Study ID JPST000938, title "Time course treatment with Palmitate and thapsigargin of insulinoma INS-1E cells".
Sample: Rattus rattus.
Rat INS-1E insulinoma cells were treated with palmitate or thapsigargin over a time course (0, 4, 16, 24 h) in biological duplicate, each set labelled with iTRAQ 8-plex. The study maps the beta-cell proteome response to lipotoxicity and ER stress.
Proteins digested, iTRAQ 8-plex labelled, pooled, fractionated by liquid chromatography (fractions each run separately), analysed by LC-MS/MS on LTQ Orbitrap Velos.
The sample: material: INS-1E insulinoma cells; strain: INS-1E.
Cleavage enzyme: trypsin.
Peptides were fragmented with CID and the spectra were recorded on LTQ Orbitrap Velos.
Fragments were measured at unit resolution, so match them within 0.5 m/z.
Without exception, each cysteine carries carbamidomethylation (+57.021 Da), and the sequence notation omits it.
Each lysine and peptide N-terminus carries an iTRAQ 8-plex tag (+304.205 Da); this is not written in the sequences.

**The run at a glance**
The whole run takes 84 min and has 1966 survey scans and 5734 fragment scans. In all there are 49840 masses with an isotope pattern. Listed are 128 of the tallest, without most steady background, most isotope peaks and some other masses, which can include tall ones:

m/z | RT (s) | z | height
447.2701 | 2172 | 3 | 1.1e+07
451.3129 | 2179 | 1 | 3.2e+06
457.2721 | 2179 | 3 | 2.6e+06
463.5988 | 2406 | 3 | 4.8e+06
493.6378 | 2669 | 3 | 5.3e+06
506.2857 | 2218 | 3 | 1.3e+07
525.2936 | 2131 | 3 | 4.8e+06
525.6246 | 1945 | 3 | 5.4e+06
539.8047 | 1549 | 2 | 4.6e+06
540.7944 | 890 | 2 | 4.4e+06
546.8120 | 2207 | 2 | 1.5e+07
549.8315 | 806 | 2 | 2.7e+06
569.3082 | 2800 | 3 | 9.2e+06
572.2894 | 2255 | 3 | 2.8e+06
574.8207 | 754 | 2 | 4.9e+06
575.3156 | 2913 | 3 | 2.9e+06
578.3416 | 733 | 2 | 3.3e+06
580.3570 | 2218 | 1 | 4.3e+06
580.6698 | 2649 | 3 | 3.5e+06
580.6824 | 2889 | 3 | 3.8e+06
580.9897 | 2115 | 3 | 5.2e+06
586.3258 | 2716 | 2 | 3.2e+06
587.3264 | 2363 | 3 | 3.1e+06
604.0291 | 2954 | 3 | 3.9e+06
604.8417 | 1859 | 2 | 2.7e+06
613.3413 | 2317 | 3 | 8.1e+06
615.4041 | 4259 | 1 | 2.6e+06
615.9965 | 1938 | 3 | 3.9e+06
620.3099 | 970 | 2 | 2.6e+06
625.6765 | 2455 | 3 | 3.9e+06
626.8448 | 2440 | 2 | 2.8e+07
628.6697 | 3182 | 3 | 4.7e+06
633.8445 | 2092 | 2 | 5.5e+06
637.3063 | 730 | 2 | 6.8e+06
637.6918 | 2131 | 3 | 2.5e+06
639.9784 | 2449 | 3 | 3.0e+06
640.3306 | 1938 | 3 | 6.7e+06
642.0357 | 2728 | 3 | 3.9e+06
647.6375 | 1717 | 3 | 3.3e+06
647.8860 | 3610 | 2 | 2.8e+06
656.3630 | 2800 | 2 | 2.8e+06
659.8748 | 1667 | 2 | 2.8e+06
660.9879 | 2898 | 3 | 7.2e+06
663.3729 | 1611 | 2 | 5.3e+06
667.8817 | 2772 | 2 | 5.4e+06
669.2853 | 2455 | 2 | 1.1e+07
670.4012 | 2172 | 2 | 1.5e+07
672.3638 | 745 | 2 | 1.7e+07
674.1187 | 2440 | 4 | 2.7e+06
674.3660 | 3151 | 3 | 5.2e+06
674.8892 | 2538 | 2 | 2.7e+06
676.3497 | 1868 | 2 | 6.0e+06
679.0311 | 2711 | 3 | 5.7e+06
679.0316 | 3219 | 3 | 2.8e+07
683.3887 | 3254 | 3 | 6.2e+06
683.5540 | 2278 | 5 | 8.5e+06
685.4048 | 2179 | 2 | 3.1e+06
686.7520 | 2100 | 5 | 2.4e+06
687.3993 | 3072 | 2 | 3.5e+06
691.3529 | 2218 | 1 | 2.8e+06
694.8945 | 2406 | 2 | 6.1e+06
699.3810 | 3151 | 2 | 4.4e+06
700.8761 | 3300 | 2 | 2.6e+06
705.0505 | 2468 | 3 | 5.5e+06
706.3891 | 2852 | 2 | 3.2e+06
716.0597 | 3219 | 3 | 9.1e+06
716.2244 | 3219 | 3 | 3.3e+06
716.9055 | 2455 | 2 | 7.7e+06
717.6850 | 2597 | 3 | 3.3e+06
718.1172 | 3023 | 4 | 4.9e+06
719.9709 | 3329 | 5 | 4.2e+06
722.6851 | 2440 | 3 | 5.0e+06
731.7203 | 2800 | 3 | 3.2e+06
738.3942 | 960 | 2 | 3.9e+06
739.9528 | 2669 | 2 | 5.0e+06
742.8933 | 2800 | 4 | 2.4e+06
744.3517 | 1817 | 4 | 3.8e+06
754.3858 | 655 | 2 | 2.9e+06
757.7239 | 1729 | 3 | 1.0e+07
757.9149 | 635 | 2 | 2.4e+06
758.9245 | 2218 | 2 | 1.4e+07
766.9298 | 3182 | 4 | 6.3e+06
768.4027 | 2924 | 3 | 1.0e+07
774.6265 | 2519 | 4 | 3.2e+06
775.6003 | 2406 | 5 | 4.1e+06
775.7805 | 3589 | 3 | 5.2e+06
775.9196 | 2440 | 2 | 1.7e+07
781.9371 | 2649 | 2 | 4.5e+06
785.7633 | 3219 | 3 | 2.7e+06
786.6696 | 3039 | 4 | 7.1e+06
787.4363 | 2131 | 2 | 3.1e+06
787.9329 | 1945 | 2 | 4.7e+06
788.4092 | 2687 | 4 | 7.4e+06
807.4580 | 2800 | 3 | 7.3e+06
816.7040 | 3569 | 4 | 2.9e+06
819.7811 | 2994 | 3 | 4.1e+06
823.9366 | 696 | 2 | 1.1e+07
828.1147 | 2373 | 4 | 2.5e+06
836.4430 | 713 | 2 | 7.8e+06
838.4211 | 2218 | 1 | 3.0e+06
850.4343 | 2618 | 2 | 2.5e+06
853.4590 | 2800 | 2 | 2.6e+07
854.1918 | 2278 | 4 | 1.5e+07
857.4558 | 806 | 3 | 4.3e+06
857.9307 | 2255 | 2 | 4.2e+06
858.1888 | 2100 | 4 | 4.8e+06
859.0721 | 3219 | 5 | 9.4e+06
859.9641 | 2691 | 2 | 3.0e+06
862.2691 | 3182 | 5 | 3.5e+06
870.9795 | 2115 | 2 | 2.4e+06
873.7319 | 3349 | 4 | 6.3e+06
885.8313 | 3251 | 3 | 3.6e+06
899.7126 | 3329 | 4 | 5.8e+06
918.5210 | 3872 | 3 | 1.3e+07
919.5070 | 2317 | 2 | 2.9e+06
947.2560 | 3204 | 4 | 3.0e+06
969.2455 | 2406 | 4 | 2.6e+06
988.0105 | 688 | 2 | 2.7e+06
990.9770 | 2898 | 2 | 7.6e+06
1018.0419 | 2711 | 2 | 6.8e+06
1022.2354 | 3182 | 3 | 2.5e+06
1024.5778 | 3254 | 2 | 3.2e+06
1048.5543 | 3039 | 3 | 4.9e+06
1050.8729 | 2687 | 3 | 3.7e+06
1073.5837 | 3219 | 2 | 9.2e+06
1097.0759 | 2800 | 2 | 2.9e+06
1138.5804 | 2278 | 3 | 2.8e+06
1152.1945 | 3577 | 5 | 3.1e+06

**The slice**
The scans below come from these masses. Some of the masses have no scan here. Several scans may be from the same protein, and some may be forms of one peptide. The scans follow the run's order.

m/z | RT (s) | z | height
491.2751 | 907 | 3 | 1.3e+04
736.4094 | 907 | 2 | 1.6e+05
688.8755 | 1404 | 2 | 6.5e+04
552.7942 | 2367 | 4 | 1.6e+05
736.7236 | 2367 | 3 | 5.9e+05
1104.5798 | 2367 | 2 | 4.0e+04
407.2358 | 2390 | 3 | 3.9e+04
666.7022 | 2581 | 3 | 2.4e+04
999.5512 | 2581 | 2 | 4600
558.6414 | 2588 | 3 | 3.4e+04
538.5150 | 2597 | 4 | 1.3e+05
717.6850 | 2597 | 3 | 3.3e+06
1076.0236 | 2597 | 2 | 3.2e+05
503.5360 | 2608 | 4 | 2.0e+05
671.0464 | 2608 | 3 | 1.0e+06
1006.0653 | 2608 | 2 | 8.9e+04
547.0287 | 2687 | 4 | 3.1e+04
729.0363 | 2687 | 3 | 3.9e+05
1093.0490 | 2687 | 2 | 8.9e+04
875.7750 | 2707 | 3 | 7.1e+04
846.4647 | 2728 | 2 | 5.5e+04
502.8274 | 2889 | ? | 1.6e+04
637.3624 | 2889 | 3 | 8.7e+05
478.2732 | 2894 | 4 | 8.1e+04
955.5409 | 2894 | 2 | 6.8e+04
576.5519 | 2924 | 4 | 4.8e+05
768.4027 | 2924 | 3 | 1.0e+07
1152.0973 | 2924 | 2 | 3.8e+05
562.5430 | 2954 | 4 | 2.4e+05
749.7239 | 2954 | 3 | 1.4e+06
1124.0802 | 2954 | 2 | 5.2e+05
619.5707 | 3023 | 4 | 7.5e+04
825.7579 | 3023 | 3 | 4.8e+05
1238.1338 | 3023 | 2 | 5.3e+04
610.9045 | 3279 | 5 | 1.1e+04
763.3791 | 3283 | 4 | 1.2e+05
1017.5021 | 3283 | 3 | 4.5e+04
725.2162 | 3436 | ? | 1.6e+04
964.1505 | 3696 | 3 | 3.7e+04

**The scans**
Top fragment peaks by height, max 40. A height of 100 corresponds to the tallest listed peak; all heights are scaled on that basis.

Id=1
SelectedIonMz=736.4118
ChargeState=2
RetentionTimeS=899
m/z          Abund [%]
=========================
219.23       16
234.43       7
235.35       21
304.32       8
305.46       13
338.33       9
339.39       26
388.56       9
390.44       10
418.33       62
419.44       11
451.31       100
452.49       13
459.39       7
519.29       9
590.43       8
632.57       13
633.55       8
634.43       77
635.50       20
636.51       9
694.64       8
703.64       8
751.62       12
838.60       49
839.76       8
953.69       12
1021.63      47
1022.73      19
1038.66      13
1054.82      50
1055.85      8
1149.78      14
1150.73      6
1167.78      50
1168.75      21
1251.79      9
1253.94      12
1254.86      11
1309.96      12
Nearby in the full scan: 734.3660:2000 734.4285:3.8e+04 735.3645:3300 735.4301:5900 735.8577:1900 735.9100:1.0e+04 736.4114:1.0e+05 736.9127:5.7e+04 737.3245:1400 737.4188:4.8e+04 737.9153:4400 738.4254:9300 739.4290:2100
Peak identities: y1+ +K 451.31, y3+ +QD 694.64, y4+ +G 751.62, y5+ +S 838.60, y6+ +D 953.69, y7+ +T 1054.82, b1+ +I 418.33, b2+ +T 519.29, b3+ +D 634.43, b7+ 1021.63, b4-H2O+ 703.64, a1+ 390.44, b1+ M+1 419.44, y1+ M+1 452.49, b3+ M+1 635.50, y5+ M+1 839.76, b7+ M+1 1022.73, y7+ M+1 1055.85
Peptide: ITDSGQDK - secure
Source protein: Zinc finger CCCH-type antiviral protein 1 (Zc3hav1, Q8K3Y6, Rattus norvegicus)

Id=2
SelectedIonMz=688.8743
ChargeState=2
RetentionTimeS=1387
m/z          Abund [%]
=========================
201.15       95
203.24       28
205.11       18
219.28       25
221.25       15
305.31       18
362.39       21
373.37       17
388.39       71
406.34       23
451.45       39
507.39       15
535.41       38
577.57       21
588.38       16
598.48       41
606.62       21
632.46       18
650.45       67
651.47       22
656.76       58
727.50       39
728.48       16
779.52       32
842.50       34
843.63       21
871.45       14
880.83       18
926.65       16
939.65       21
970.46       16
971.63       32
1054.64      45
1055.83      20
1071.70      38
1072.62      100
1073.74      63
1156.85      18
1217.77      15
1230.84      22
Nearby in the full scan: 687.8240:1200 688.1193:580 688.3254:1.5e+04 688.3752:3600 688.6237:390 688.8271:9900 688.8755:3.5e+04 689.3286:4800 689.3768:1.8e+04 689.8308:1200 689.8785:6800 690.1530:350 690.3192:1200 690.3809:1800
Peak identities: no assignments
Peptide: no peptide assigned

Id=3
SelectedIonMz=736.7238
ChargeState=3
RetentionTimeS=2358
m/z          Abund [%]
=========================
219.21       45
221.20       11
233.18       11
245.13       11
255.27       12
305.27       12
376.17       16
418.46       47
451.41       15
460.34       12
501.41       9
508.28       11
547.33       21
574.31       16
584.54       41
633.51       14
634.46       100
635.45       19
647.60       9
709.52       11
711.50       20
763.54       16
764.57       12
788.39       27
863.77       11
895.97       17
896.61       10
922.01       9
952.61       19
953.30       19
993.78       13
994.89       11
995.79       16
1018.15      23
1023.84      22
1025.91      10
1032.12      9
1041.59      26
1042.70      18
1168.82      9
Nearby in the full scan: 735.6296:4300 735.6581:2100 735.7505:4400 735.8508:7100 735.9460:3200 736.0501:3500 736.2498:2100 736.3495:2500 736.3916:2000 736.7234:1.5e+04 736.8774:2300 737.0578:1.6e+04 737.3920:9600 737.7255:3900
Peak identities: y4+ 460.34, y5+ +S 547.33, y8++ +STK 584.54, y11++ +EYD 788.39, y13++ +TD 895.97, b1+ +L 418.46, b3+ +TD 634.46, b4+ +E 763.54, b6+ +YD 1041.59, b2-H2O+ 501.41, b3+ M+1 635.45, b6+ M+1 1042.70
Peptide: LTDEYDSTKSGLDR - probable
Source protein: Secretogranin-3 (Scg3, P47868, Rattus norvegicus)

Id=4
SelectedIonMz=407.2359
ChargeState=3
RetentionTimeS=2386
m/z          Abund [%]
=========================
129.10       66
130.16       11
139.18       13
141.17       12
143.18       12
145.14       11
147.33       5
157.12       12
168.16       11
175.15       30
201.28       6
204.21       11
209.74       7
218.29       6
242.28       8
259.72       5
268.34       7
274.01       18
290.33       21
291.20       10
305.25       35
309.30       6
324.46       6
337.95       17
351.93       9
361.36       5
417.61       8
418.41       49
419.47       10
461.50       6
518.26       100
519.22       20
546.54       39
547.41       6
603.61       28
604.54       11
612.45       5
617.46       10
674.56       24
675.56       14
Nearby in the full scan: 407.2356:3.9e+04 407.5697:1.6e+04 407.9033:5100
Peak identities: y1+ +R 175.15, y2+ +D 290.33, y4+ +DL 518.26, y4++ 259.72, y5+ +V 617.46, y5++ 309.30, y6+ +G 674.56, y6++ 337.95, b1+ +L 418.41, b2+ +Q 546.54, b3+ +G 603.61, b4++ +V 351.93, b1+ M+1 419.47, y4+ M+1 519.22, b2+ M+1 547.41, b3+ M+1 604.54, y6+ M+1 675.56
Peptide: LQGVDLDR - probable
Source protein: DNA repair protein RAD50 (Rad50, Q9JIL8, Rattus norvegicus)

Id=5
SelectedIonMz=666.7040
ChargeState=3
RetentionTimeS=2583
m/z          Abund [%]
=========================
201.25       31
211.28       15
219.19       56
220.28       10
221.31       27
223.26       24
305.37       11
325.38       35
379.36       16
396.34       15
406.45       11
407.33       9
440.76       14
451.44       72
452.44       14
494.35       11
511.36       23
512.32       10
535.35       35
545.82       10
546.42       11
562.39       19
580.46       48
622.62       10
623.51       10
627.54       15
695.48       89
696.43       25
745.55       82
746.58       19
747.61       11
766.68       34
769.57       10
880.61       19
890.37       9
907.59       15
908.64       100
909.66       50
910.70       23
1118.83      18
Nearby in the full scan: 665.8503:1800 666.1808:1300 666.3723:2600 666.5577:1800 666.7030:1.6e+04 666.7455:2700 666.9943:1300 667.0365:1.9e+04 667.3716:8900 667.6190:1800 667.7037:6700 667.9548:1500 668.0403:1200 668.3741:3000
Peak identities: y1+ +K 451.44, y2+ +E 580.46, y3+ +D 695.48, y4+ +A 766.68, y5+ +N 880.61, y5++ 440.76, y7++ +PL 545.82, y8++ +Y 627.54, b1+ +T 406.45, b2+ +E 535.35, b4+ +PI 745.55, b5+ +Y 908.64, b7+ +PL 1118.83, y2-H2O+ 562.39, b6-H2O++ 494.35, y1+ M+1 452.44, y3+ M+1 696.43, b4+ M+1 746.58, b5+ M+1 909.66
Peptide: TEPIYPLNADEK - secure
Source protein: CWF19 like cell cycle control factor 2 (Cwf19l2, A0ABK0M071, Rattus norvegicus)

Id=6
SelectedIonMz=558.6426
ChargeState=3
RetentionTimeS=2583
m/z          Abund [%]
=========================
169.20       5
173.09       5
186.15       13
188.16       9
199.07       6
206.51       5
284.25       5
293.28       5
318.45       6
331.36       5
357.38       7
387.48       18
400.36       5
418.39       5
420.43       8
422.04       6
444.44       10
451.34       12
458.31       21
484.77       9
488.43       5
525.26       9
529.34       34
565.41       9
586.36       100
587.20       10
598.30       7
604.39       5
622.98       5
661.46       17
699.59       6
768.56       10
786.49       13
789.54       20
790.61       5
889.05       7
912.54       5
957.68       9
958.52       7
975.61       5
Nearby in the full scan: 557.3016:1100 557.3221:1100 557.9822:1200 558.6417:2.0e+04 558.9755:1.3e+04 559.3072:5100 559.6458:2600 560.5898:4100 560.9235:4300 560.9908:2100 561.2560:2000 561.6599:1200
Peak identities: y4+ 458.31, y5+ +A 529.34, y6+ +G 586.36, y7+ +L 699.59, y8+ +S 786.49, b1+ +D 420.43, b4+ +AGL 661.46, b5+ +Q 789.54, b7+ +VS 975.61, b7++ 488.43, b7-H2O+ 957.68, y6+ M+1 587.20, b5+ M+1 790.61, b7-H2O+ M+1 958.52
Peptide: DAGLQVSLGAAET[Dehydrated]R - favoured / DAGLQVSLGAAE[Dehydrated]TR - outside chance
Positional isomers that this scan does not fully resolve.
Source protein: G protein-regulated inducer of neurite outgrowth 1 (Gprin1, A0A8I6AJM0, Rattus norvegicus)

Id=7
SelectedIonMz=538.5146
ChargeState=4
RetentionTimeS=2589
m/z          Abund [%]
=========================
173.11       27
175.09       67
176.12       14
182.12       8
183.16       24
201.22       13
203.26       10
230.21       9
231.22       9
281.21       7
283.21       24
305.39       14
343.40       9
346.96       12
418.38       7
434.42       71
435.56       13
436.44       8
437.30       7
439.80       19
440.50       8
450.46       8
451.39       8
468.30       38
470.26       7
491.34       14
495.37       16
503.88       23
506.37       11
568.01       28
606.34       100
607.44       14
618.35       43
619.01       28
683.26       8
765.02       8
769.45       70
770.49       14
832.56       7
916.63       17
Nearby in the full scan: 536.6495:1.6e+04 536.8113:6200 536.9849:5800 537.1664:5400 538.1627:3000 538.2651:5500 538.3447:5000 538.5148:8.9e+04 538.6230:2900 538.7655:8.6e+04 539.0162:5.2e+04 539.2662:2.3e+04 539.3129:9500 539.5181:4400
Peak identities: y1+ +R 175.09, y5++ 346.96, y7++ +GE 439.80, y8++ +Q 503.88, y9++ +Q 568.01, y10++ +T 618.35, b1+ +E 434.42, b2+ +G 491.34, b3+ +D 606.34, b4+ +Y 769.45, b5+ +F 916.63, b1+ M+1 435.56, b3+ M+1 607.44, b4+ M+1 770.49
Peptide: EGDYFTQQGEFRVDR - secure
Source protein: dolichyl-diphosphooligosaccharide--protein glycotransferase (Stt3b, A0ABK0L9F4, Rattus norvegicus)

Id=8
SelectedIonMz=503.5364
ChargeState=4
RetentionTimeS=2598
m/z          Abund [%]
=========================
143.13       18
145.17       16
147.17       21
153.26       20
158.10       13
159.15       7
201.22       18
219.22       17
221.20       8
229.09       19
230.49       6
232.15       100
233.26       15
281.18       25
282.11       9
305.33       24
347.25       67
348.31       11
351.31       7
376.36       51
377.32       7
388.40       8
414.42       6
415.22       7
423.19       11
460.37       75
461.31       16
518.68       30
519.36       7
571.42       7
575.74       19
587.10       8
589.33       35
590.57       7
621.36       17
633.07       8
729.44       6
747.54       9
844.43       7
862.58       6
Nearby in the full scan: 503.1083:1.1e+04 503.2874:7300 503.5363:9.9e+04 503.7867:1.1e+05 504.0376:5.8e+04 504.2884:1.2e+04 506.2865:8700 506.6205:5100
Peak identities: y2+ +GR 232.15, y3+ +N[Deamidated] 347.25, y4+ +I 460.37, y5+ +E 589.33, y7+ +GT 747.54, y8+ +D 862.58, b1+ +A 376.36, b5++ 575.74, b6++ +D 633.07, y1-NH3+ 158.10, y5-H2O+ 571.42, y7-H2O+ 729.44, y8-H2O+ 844.43, b1+ M+1 377.32, y4+ M+1 461.31
Peptide: ALDKLDGTEIN[Deamidated]GR - secure
Source protein: Serine/arginine-rich splicing factor 6 (Srsf6, G3V6S8, Rattus norvegicus)

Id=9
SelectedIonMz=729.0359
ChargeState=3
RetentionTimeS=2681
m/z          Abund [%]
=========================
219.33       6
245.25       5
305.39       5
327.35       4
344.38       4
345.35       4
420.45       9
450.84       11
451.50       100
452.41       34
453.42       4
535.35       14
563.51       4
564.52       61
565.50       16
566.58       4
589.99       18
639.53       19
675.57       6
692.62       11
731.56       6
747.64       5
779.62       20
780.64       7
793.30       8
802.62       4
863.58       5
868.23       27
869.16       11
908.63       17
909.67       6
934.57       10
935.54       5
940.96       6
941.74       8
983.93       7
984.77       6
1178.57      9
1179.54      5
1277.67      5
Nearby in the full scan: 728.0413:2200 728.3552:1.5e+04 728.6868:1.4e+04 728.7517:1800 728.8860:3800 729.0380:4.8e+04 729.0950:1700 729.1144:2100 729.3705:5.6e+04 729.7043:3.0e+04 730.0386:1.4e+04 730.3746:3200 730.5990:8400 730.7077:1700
Peak identities: y1+ +K 451.50, y2+ +L 564.52, y3+ +Q 692.62, y4+ +S 779.62, y5+ +E 908.63, b4+ 863.58, b5+ +A 934.57, b7+ +DE 1178.57, b7++ 589.99, b8+ +V 1277.67, b8++ 639.53, b10++ +ES 747.64, b12++ +QL 868.23, y3-NH3+ 675.57, b2-H2O+ 535.35, b11-H2O++ 802.62, y2+ M+1 565.50, y4+ M+1 780.64, y5+ M+1 909.67, b5+ M+1 935.54, b7+ M+1 1179.54
Peptide: M[Oxidation]TM[Oxidation]YADEVESQLK - secure
Source protein: Nuclear cap-binding protein subunit 3 (Ncbp3, D3ZXL5, Rattus norvegicus)

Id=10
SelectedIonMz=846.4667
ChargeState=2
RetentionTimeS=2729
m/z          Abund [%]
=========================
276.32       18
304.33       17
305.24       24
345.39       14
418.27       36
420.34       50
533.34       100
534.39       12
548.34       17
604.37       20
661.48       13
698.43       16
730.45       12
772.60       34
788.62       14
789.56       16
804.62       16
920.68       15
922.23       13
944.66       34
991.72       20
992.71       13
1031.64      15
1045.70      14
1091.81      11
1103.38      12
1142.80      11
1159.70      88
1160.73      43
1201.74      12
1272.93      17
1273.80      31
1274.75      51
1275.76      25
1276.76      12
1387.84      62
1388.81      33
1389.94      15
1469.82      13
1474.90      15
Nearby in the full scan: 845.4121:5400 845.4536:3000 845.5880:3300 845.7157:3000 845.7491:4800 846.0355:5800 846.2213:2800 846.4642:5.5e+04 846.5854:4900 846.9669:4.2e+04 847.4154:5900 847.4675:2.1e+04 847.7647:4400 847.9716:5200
Peak identities: y3+ +LGR 345.39, y7+ 772.60, y9+ +TA 944.66, y10+ +T 1045.70, y11+ +N 1159.70, y12+ +D 1274.75, b1+ +L 418.27, b2+ +D 533.34, b6+ 920.68, b7+ +A 991.72, y11-NH3+ 1142.80, b4-H2O+ 730.45, b9-NH3+ 1201.74, b2+ M+1 534.39, b7+ M+1 992.71, y11+ M+1 1160.73, y12+ M+1 1275.76
Peptide: LDNTTAAVQELGR - secure
Source protein: Early endosome antigen 1 (Eea1, A0A8I6AIN6, Rattus norvegicus)

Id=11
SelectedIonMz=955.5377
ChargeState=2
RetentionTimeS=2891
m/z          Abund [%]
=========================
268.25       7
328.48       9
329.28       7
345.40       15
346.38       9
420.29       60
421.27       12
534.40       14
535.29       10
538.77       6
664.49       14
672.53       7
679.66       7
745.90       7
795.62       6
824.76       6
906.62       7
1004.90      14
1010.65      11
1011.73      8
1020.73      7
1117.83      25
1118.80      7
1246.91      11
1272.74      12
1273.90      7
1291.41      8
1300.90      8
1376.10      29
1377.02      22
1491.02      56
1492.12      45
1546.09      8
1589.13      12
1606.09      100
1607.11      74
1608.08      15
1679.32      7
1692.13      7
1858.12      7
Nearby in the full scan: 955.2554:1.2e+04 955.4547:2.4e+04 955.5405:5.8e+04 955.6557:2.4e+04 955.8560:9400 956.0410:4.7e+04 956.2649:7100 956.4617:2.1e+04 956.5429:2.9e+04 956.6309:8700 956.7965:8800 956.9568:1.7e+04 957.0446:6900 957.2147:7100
Peak identities: y3+ +LGR 345.40, y6+ +NKL 1004.90, y7+ +L 1117.83, y8+ +E 1246.91, y9+ +E 1376.10, y10+ +D 1491.02, y10++ 745.90, b1+ +N[Deamidated] 420.29, b3+ +DE 664.49, b5+ +EL 906.62, b6+ +N 1020.73, b9+ +KLL 1679.32, y3-NH3+ 328.48, y9-H2O++ 679.66, b1+ M+1 421.27, y7+ M+1 1118.80, y9+ M+1 1377.02, y10+ M+1 1492.12
Peptide: N[Deamidated]DEELNKLLGR - secure
Source protein: Histone H2A type 1-C (P0C169, Rattus norvegicus) (or a close relative)

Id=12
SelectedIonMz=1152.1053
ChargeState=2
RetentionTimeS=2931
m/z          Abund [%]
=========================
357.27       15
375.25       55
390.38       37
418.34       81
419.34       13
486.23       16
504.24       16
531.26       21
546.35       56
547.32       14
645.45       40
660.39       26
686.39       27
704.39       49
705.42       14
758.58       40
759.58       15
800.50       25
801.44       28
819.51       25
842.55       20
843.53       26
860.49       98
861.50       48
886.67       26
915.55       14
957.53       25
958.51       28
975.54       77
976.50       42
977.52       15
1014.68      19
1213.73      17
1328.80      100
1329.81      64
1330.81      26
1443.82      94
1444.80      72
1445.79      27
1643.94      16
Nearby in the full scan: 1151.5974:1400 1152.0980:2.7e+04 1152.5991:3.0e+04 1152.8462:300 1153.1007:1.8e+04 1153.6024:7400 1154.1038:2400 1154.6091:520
Peak identities: y3+ +AER 375.25, y4+ +R 531.26, y5+ +E 660.39, y7+ +AE 860.49, y8+ +D 975.54, b1+ +I 418.34, b2+ +Q 546.35, b3+ +V 645.45, b4+ +L 758.58, b5+ +Q 886.67, b6+ +Q 1014.68, b8+ +QA 1213.73, b9+ +D 1328.80, b10+ +D 1443.82, b12+ +AE 1643.94, y3-H2O+ 357.27, y7-H2O+ 842.55, y7-NH3+ 843.53, y8-H2O+ 957.53, y8-NH3+ 958.51, a1+ 390.38, b1+ M+1 419.34, b2+ M+1 547.32, b4+ M+1 759.58, y7+ M+1 861.50, y8+ M+1 976.50, b9+ M+1 1329.81, b10+ M+1 1444.80
Peptide: IQVLQQQADDAEERAER - probable
Source protein: Tropomyosin alpha-3 chain (Tpm3, Q63610, Rattus norvegicus)

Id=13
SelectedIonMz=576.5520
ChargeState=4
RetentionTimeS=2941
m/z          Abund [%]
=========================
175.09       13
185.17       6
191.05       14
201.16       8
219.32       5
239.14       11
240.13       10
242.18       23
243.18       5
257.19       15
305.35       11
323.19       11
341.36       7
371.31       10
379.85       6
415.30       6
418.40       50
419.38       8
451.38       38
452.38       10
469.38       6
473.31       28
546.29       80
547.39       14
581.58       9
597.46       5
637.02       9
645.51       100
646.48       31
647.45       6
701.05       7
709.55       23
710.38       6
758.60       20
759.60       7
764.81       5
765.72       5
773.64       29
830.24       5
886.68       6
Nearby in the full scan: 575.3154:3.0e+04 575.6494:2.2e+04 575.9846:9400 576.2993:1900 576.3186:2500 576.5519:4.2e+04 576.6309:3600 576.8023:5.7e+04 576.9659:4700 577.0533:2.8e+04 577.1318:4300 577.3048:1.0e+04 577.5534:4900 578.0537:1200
Same neutral mass as scan 12, at another charge and at about the same time. Recurring here: that scan's b1+, b4+ and b5+.
Peak identities: y1+ +R 175.09, y10++ 581.58, y12++ +QQ 709.55, y12+++ 473.31, y13++ +Q 773.64, y14++ +L 830.24, b1+ +I 418.40, b4+ +QVL 758.60, b4++ 379.85, b5+ +Q 886.68, b3+ or y11++ 645.51, b1+ M+1 419.38, b4+ M+1 759.60
Peptide: IQVLQQQADDAEERAER - probable
Source protein: Tropomyosin alpha-3 chain (Tpm3, Q63610, Rattus norvegicus)

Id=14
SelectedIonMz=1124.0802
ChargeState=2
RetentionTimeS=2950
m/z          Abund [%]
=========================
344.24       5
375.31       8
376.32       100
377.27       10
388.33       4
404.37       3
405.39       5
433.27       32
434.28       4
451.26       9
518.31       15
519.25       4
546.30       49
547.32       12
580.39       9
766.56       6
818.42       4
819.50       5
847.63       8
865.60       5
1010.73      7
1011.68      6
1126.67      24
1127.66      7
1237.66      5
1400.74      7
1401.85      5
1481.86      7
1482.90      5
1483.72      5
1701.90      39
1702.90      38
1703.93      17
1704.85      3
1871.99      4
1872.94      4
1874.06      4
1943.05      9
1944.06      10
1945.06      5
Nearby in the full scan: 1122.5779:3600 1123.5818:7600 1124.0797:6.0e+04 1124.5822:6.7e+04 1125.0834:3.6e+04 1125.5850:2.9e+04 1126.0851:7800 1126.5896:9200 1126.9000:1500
Peak identities: y1+ +K 451.26, y2+ +E 580.39, y4+ +GE 766.56, y5+ +V 865.60, y8+ +DPC 1237.66, y9+ +Y 1400.74, y12+ +PGF 1701.90, y14+ +GL 1871.99, b1+ +A 376.32, b2+ +G 433.27, b3+ +L 546.30, b7+ 1010.73, b11+ 1481.86, a2+ 405.39, a3+ 518.31, a6+ 819.50, b1+ M+1 377.27, b3+ M+1 547.32, y9+ M+1 1401.85, b11+ M+1 1482.90, y12+ M+1 1702.90, y14+ M+1 1872.94
Peptide: AGLPGFYDPCVGEEK - secure
Source protein: DnaJ homolog subfamily C member 11 (Dnajc11, A6IUF7, Rattus norvegicus)

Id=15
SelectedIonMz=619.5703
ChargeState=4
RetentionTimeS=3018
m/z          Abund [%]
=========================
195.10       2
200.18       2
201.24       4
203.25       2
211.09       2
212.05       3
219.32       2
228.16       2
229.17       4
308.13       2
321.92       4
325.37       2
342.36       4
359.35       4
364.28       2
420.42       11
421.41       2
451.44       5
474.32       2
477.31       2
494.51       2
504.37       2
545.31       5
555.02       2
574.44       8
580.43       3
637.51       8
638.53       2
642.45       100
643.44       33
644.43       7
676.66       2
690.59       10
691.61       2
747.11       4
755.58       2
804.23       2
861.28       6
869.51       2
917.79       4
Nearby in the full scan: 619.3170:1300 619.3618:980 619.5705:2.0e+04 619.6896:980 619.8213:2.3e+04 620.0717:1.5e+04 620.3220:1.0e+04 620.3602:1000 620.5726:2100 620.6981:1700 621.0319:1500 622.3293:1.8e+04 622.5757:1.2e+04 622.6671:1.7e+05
Peak identities: y3+ +IAR 359.35, y4+ +D 474.32, y5+ +A 545.31, y6+ +P 642.45, y6++ 321.92, b1+ +D 420.42, b2+ +G 477.31, b4++ +HL 364.28, b6++ +LM[Oxidation] 494.51, b8++ +DG 580.43, b10++ +GY 690.59, b11++ +I 747.11, b14++ +NNL 917.79, y2-NH3+ 229.17, y3-NH3+ 342.36, b1+ M+1 421.41, y6+ M+1 643.44
Peptide: DGHLLM[Oxidation]DGGYINNLPADIAR - secure
Source protein: Patatin-like phospholipase domain containing 6 (Pnpla6, M0R715, Rattus norvegicus)

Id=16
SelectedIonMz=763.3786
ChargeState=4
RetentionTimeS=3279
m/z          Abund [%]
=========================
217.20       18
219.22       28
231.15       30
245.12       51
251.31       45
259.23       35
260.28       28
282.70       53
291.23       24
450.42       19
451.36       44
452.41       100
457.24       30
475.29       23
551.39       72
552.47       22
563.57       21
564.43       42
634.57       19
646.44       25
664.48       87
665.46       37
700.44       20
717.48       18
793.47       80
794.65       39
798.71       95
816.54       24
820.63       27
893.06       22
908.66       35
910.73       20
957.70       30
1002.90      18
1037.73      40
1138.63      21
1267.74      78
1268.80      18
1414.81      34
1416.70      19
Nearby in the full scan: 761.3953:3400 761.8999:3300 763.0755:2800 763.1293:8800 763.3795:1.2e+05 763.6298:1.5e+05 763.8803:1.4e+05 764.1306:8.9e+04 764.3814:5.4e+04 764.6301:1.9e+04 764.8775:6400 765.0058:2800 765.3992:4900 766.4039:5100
Peak identities: y1+ +K 451.36, y2+ +L 564.43, y4+ +SM[Oxidation] 798.71, b1+ +M[Oxidation] 452.41, b2+ +V 551.39, b3+ +I 664.48, b4+ +E 793.47, b5+ +D 908.66, b6+ +E 1037.73, b7+ +T 1138.63, b8+ +E 1267.74, b8++ 634.57, b9+ +F 1414.81, b11++ +CG 816.54, b2+ M+1 552.47, b3+ M+1 665.46, b4+ M+1 794.65, b8+ M+1 1268.80
Peptide: M[Oxidation]VIEDETEFCGEELLHSM[Oxidation]LK - secure
Source protein: Cap-specific mRNA (nucleoside-2'-O-)-methyltransferase 1 (Cmtr1, Q5U2Z5, Rattus norvegicus)

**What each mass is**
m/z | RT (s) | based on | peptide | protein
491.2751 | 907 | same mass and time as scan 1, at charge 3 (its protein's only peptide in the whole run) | ITDSGQDK | Zc3hav1 (rests on one peptide)
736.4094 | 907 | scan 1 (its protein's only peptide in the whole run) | ITDSGQDK | Zc3hav1 (rests on one peptide)
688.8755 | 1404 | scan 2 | unassigned | -
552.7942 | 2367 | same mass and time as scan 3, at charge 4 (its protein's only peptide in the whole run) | LTDEYDSTKSGLDR | Scg3 (rests on one peptide)
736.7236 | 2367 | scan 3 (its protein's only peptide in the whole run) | LTDEYDSTKSGLDR | Scg3 (rests on one peptide)
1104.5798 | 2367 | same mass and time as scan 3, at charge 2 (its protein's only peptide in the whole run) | LTDEYDSTKSGLDR | Scg3 (rests on one peptide)
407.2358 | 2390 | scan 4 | LQGVDLDR | Rad50
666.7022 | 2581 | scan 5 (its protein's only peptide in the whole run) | TEPIYPLNADEK | Cwf19l2 (rests on one peptide)
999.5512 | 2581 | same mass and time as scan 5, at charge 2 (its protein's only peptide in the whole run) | TEPIYPLNADEK | Cwf19l2 (rests on one peptide)
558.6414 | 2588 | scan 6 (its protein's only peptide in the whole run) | DAGLQVSLGAAET[Dehydrated]R (site uncertain) | Gprin1 (rests on one peptide)
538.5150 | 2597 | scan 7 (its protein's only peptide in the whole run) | EGDYFTQQGEFRVDR | Stt3b (rests on one peptide)
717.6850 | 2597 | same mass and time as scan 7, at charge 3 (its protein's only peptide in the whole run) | EGDYFTQQGEFRVDR | Stt3b (rests on one peptide)
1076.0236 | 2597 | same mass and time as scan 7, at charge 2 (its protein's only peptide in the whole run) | EGDYFTQQGEFRVDR | Stt3b (rests on one peptide)
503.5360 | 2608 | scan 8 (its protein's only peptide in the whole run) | ALDKLDGTEIN[Deamidated]GR | Srsf6 (rests on one peptide)
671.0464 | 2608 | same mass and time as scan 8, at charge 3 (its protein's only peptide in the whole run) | ALDKLDGTEIN[Deamidated]GR | Srsf6 (rests on one peptide)
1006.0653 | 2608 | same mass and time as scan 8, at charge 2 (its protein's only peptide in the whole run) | ALDKLDGTEIN[Deamidated]GR | Srsf6 (rests on one peptide)
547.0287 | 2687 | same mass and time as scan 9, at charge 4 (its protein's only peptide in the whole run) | M[Oxidation]TM[Oxidation]YADEVESQLK | Ncbp3 (rests on one peptide)
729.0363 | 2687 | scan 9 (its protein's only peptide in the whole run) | M[Oxidation]TM[Oxidation]YADEVESQLK | Ncbp3 (rests on one peptide)
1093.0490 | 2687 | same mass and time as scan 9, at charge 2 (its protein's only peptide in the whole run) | M[Oxidation]TM[Oxidation]YADEVESQLK | Ncbp3 (rests on one peptide)
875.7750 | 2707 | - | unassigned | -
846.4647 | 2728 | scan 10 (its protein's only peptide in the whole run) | LDNTTAAVQELGR | Eea1 (rests on one peptide)
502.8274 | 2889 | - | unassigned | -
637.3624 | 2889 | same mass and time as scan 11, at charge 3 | N[Deamidated]DEELNKLLGR | Histone H2A type 1-C (P0C169) (or a close relative)
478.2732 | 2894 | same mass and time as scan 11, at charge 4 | N[Deamidated]DEELNKLLGR | Histone H2A type 1-C (P0C169) (or a close relative)
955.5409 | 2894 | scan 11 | N[Deamidated]DEELNKLLGR | Histone H2A type 1-C (P0C169) (or a close relative)
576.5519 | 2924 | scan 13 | IQVLQQQADDAEERAER | Tpm3
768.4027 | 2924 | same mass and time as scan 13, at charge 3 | IQVLQQQADDAEERAER | Tpm3
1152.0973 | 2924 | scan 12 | IQVLQQQADDAEERAER | Tpm3
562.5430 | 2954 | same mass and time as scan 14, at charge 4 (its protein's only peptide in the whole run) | AGLPGFYDPCVGEEK | Dnajc11 (rests on one peptide)
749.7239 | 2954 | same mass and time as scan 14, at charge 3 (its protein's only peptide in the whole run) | AGLPGFYDPCVGEEK | Dnajc11 (rests on one peptide)
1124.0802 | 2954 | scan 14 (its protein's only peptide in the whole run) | AGLPGFYDPCVGEEK | Dnajc11 (rests on one peptide)
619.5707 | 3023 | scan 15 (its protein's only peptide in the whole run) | DGHLLM[Oxidation]DGGYINNLPADIAR | Pnpla6 (rests on one peptide)
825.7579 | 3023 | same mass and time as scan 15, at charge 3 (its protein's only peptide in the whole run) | DGHLLM[Oxidation]DGGYINNLPADIAR | Pnpla6 (rests on one peptide)
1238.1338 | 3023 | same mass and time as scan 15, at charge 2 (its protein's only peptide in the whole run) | DGHLLM[Oxidation]DGGYINNLPADIAR | Pnpla6 (rests on one peptide)
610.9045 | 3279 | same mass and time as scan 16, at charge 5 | M[Oxidation]VIEDETEFCGEELLHSM[Oxidation]LK | Cmtr1
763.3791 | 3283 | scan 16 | M[Oxidation]VIEDETEFCGEELLHSM[Oxidation]LK | Cmtr1
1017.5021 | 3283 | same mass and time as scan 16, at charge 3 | M[Oxidation]VIEDETEFCGEELLHSM[Oxidation]LK | Cmtr1
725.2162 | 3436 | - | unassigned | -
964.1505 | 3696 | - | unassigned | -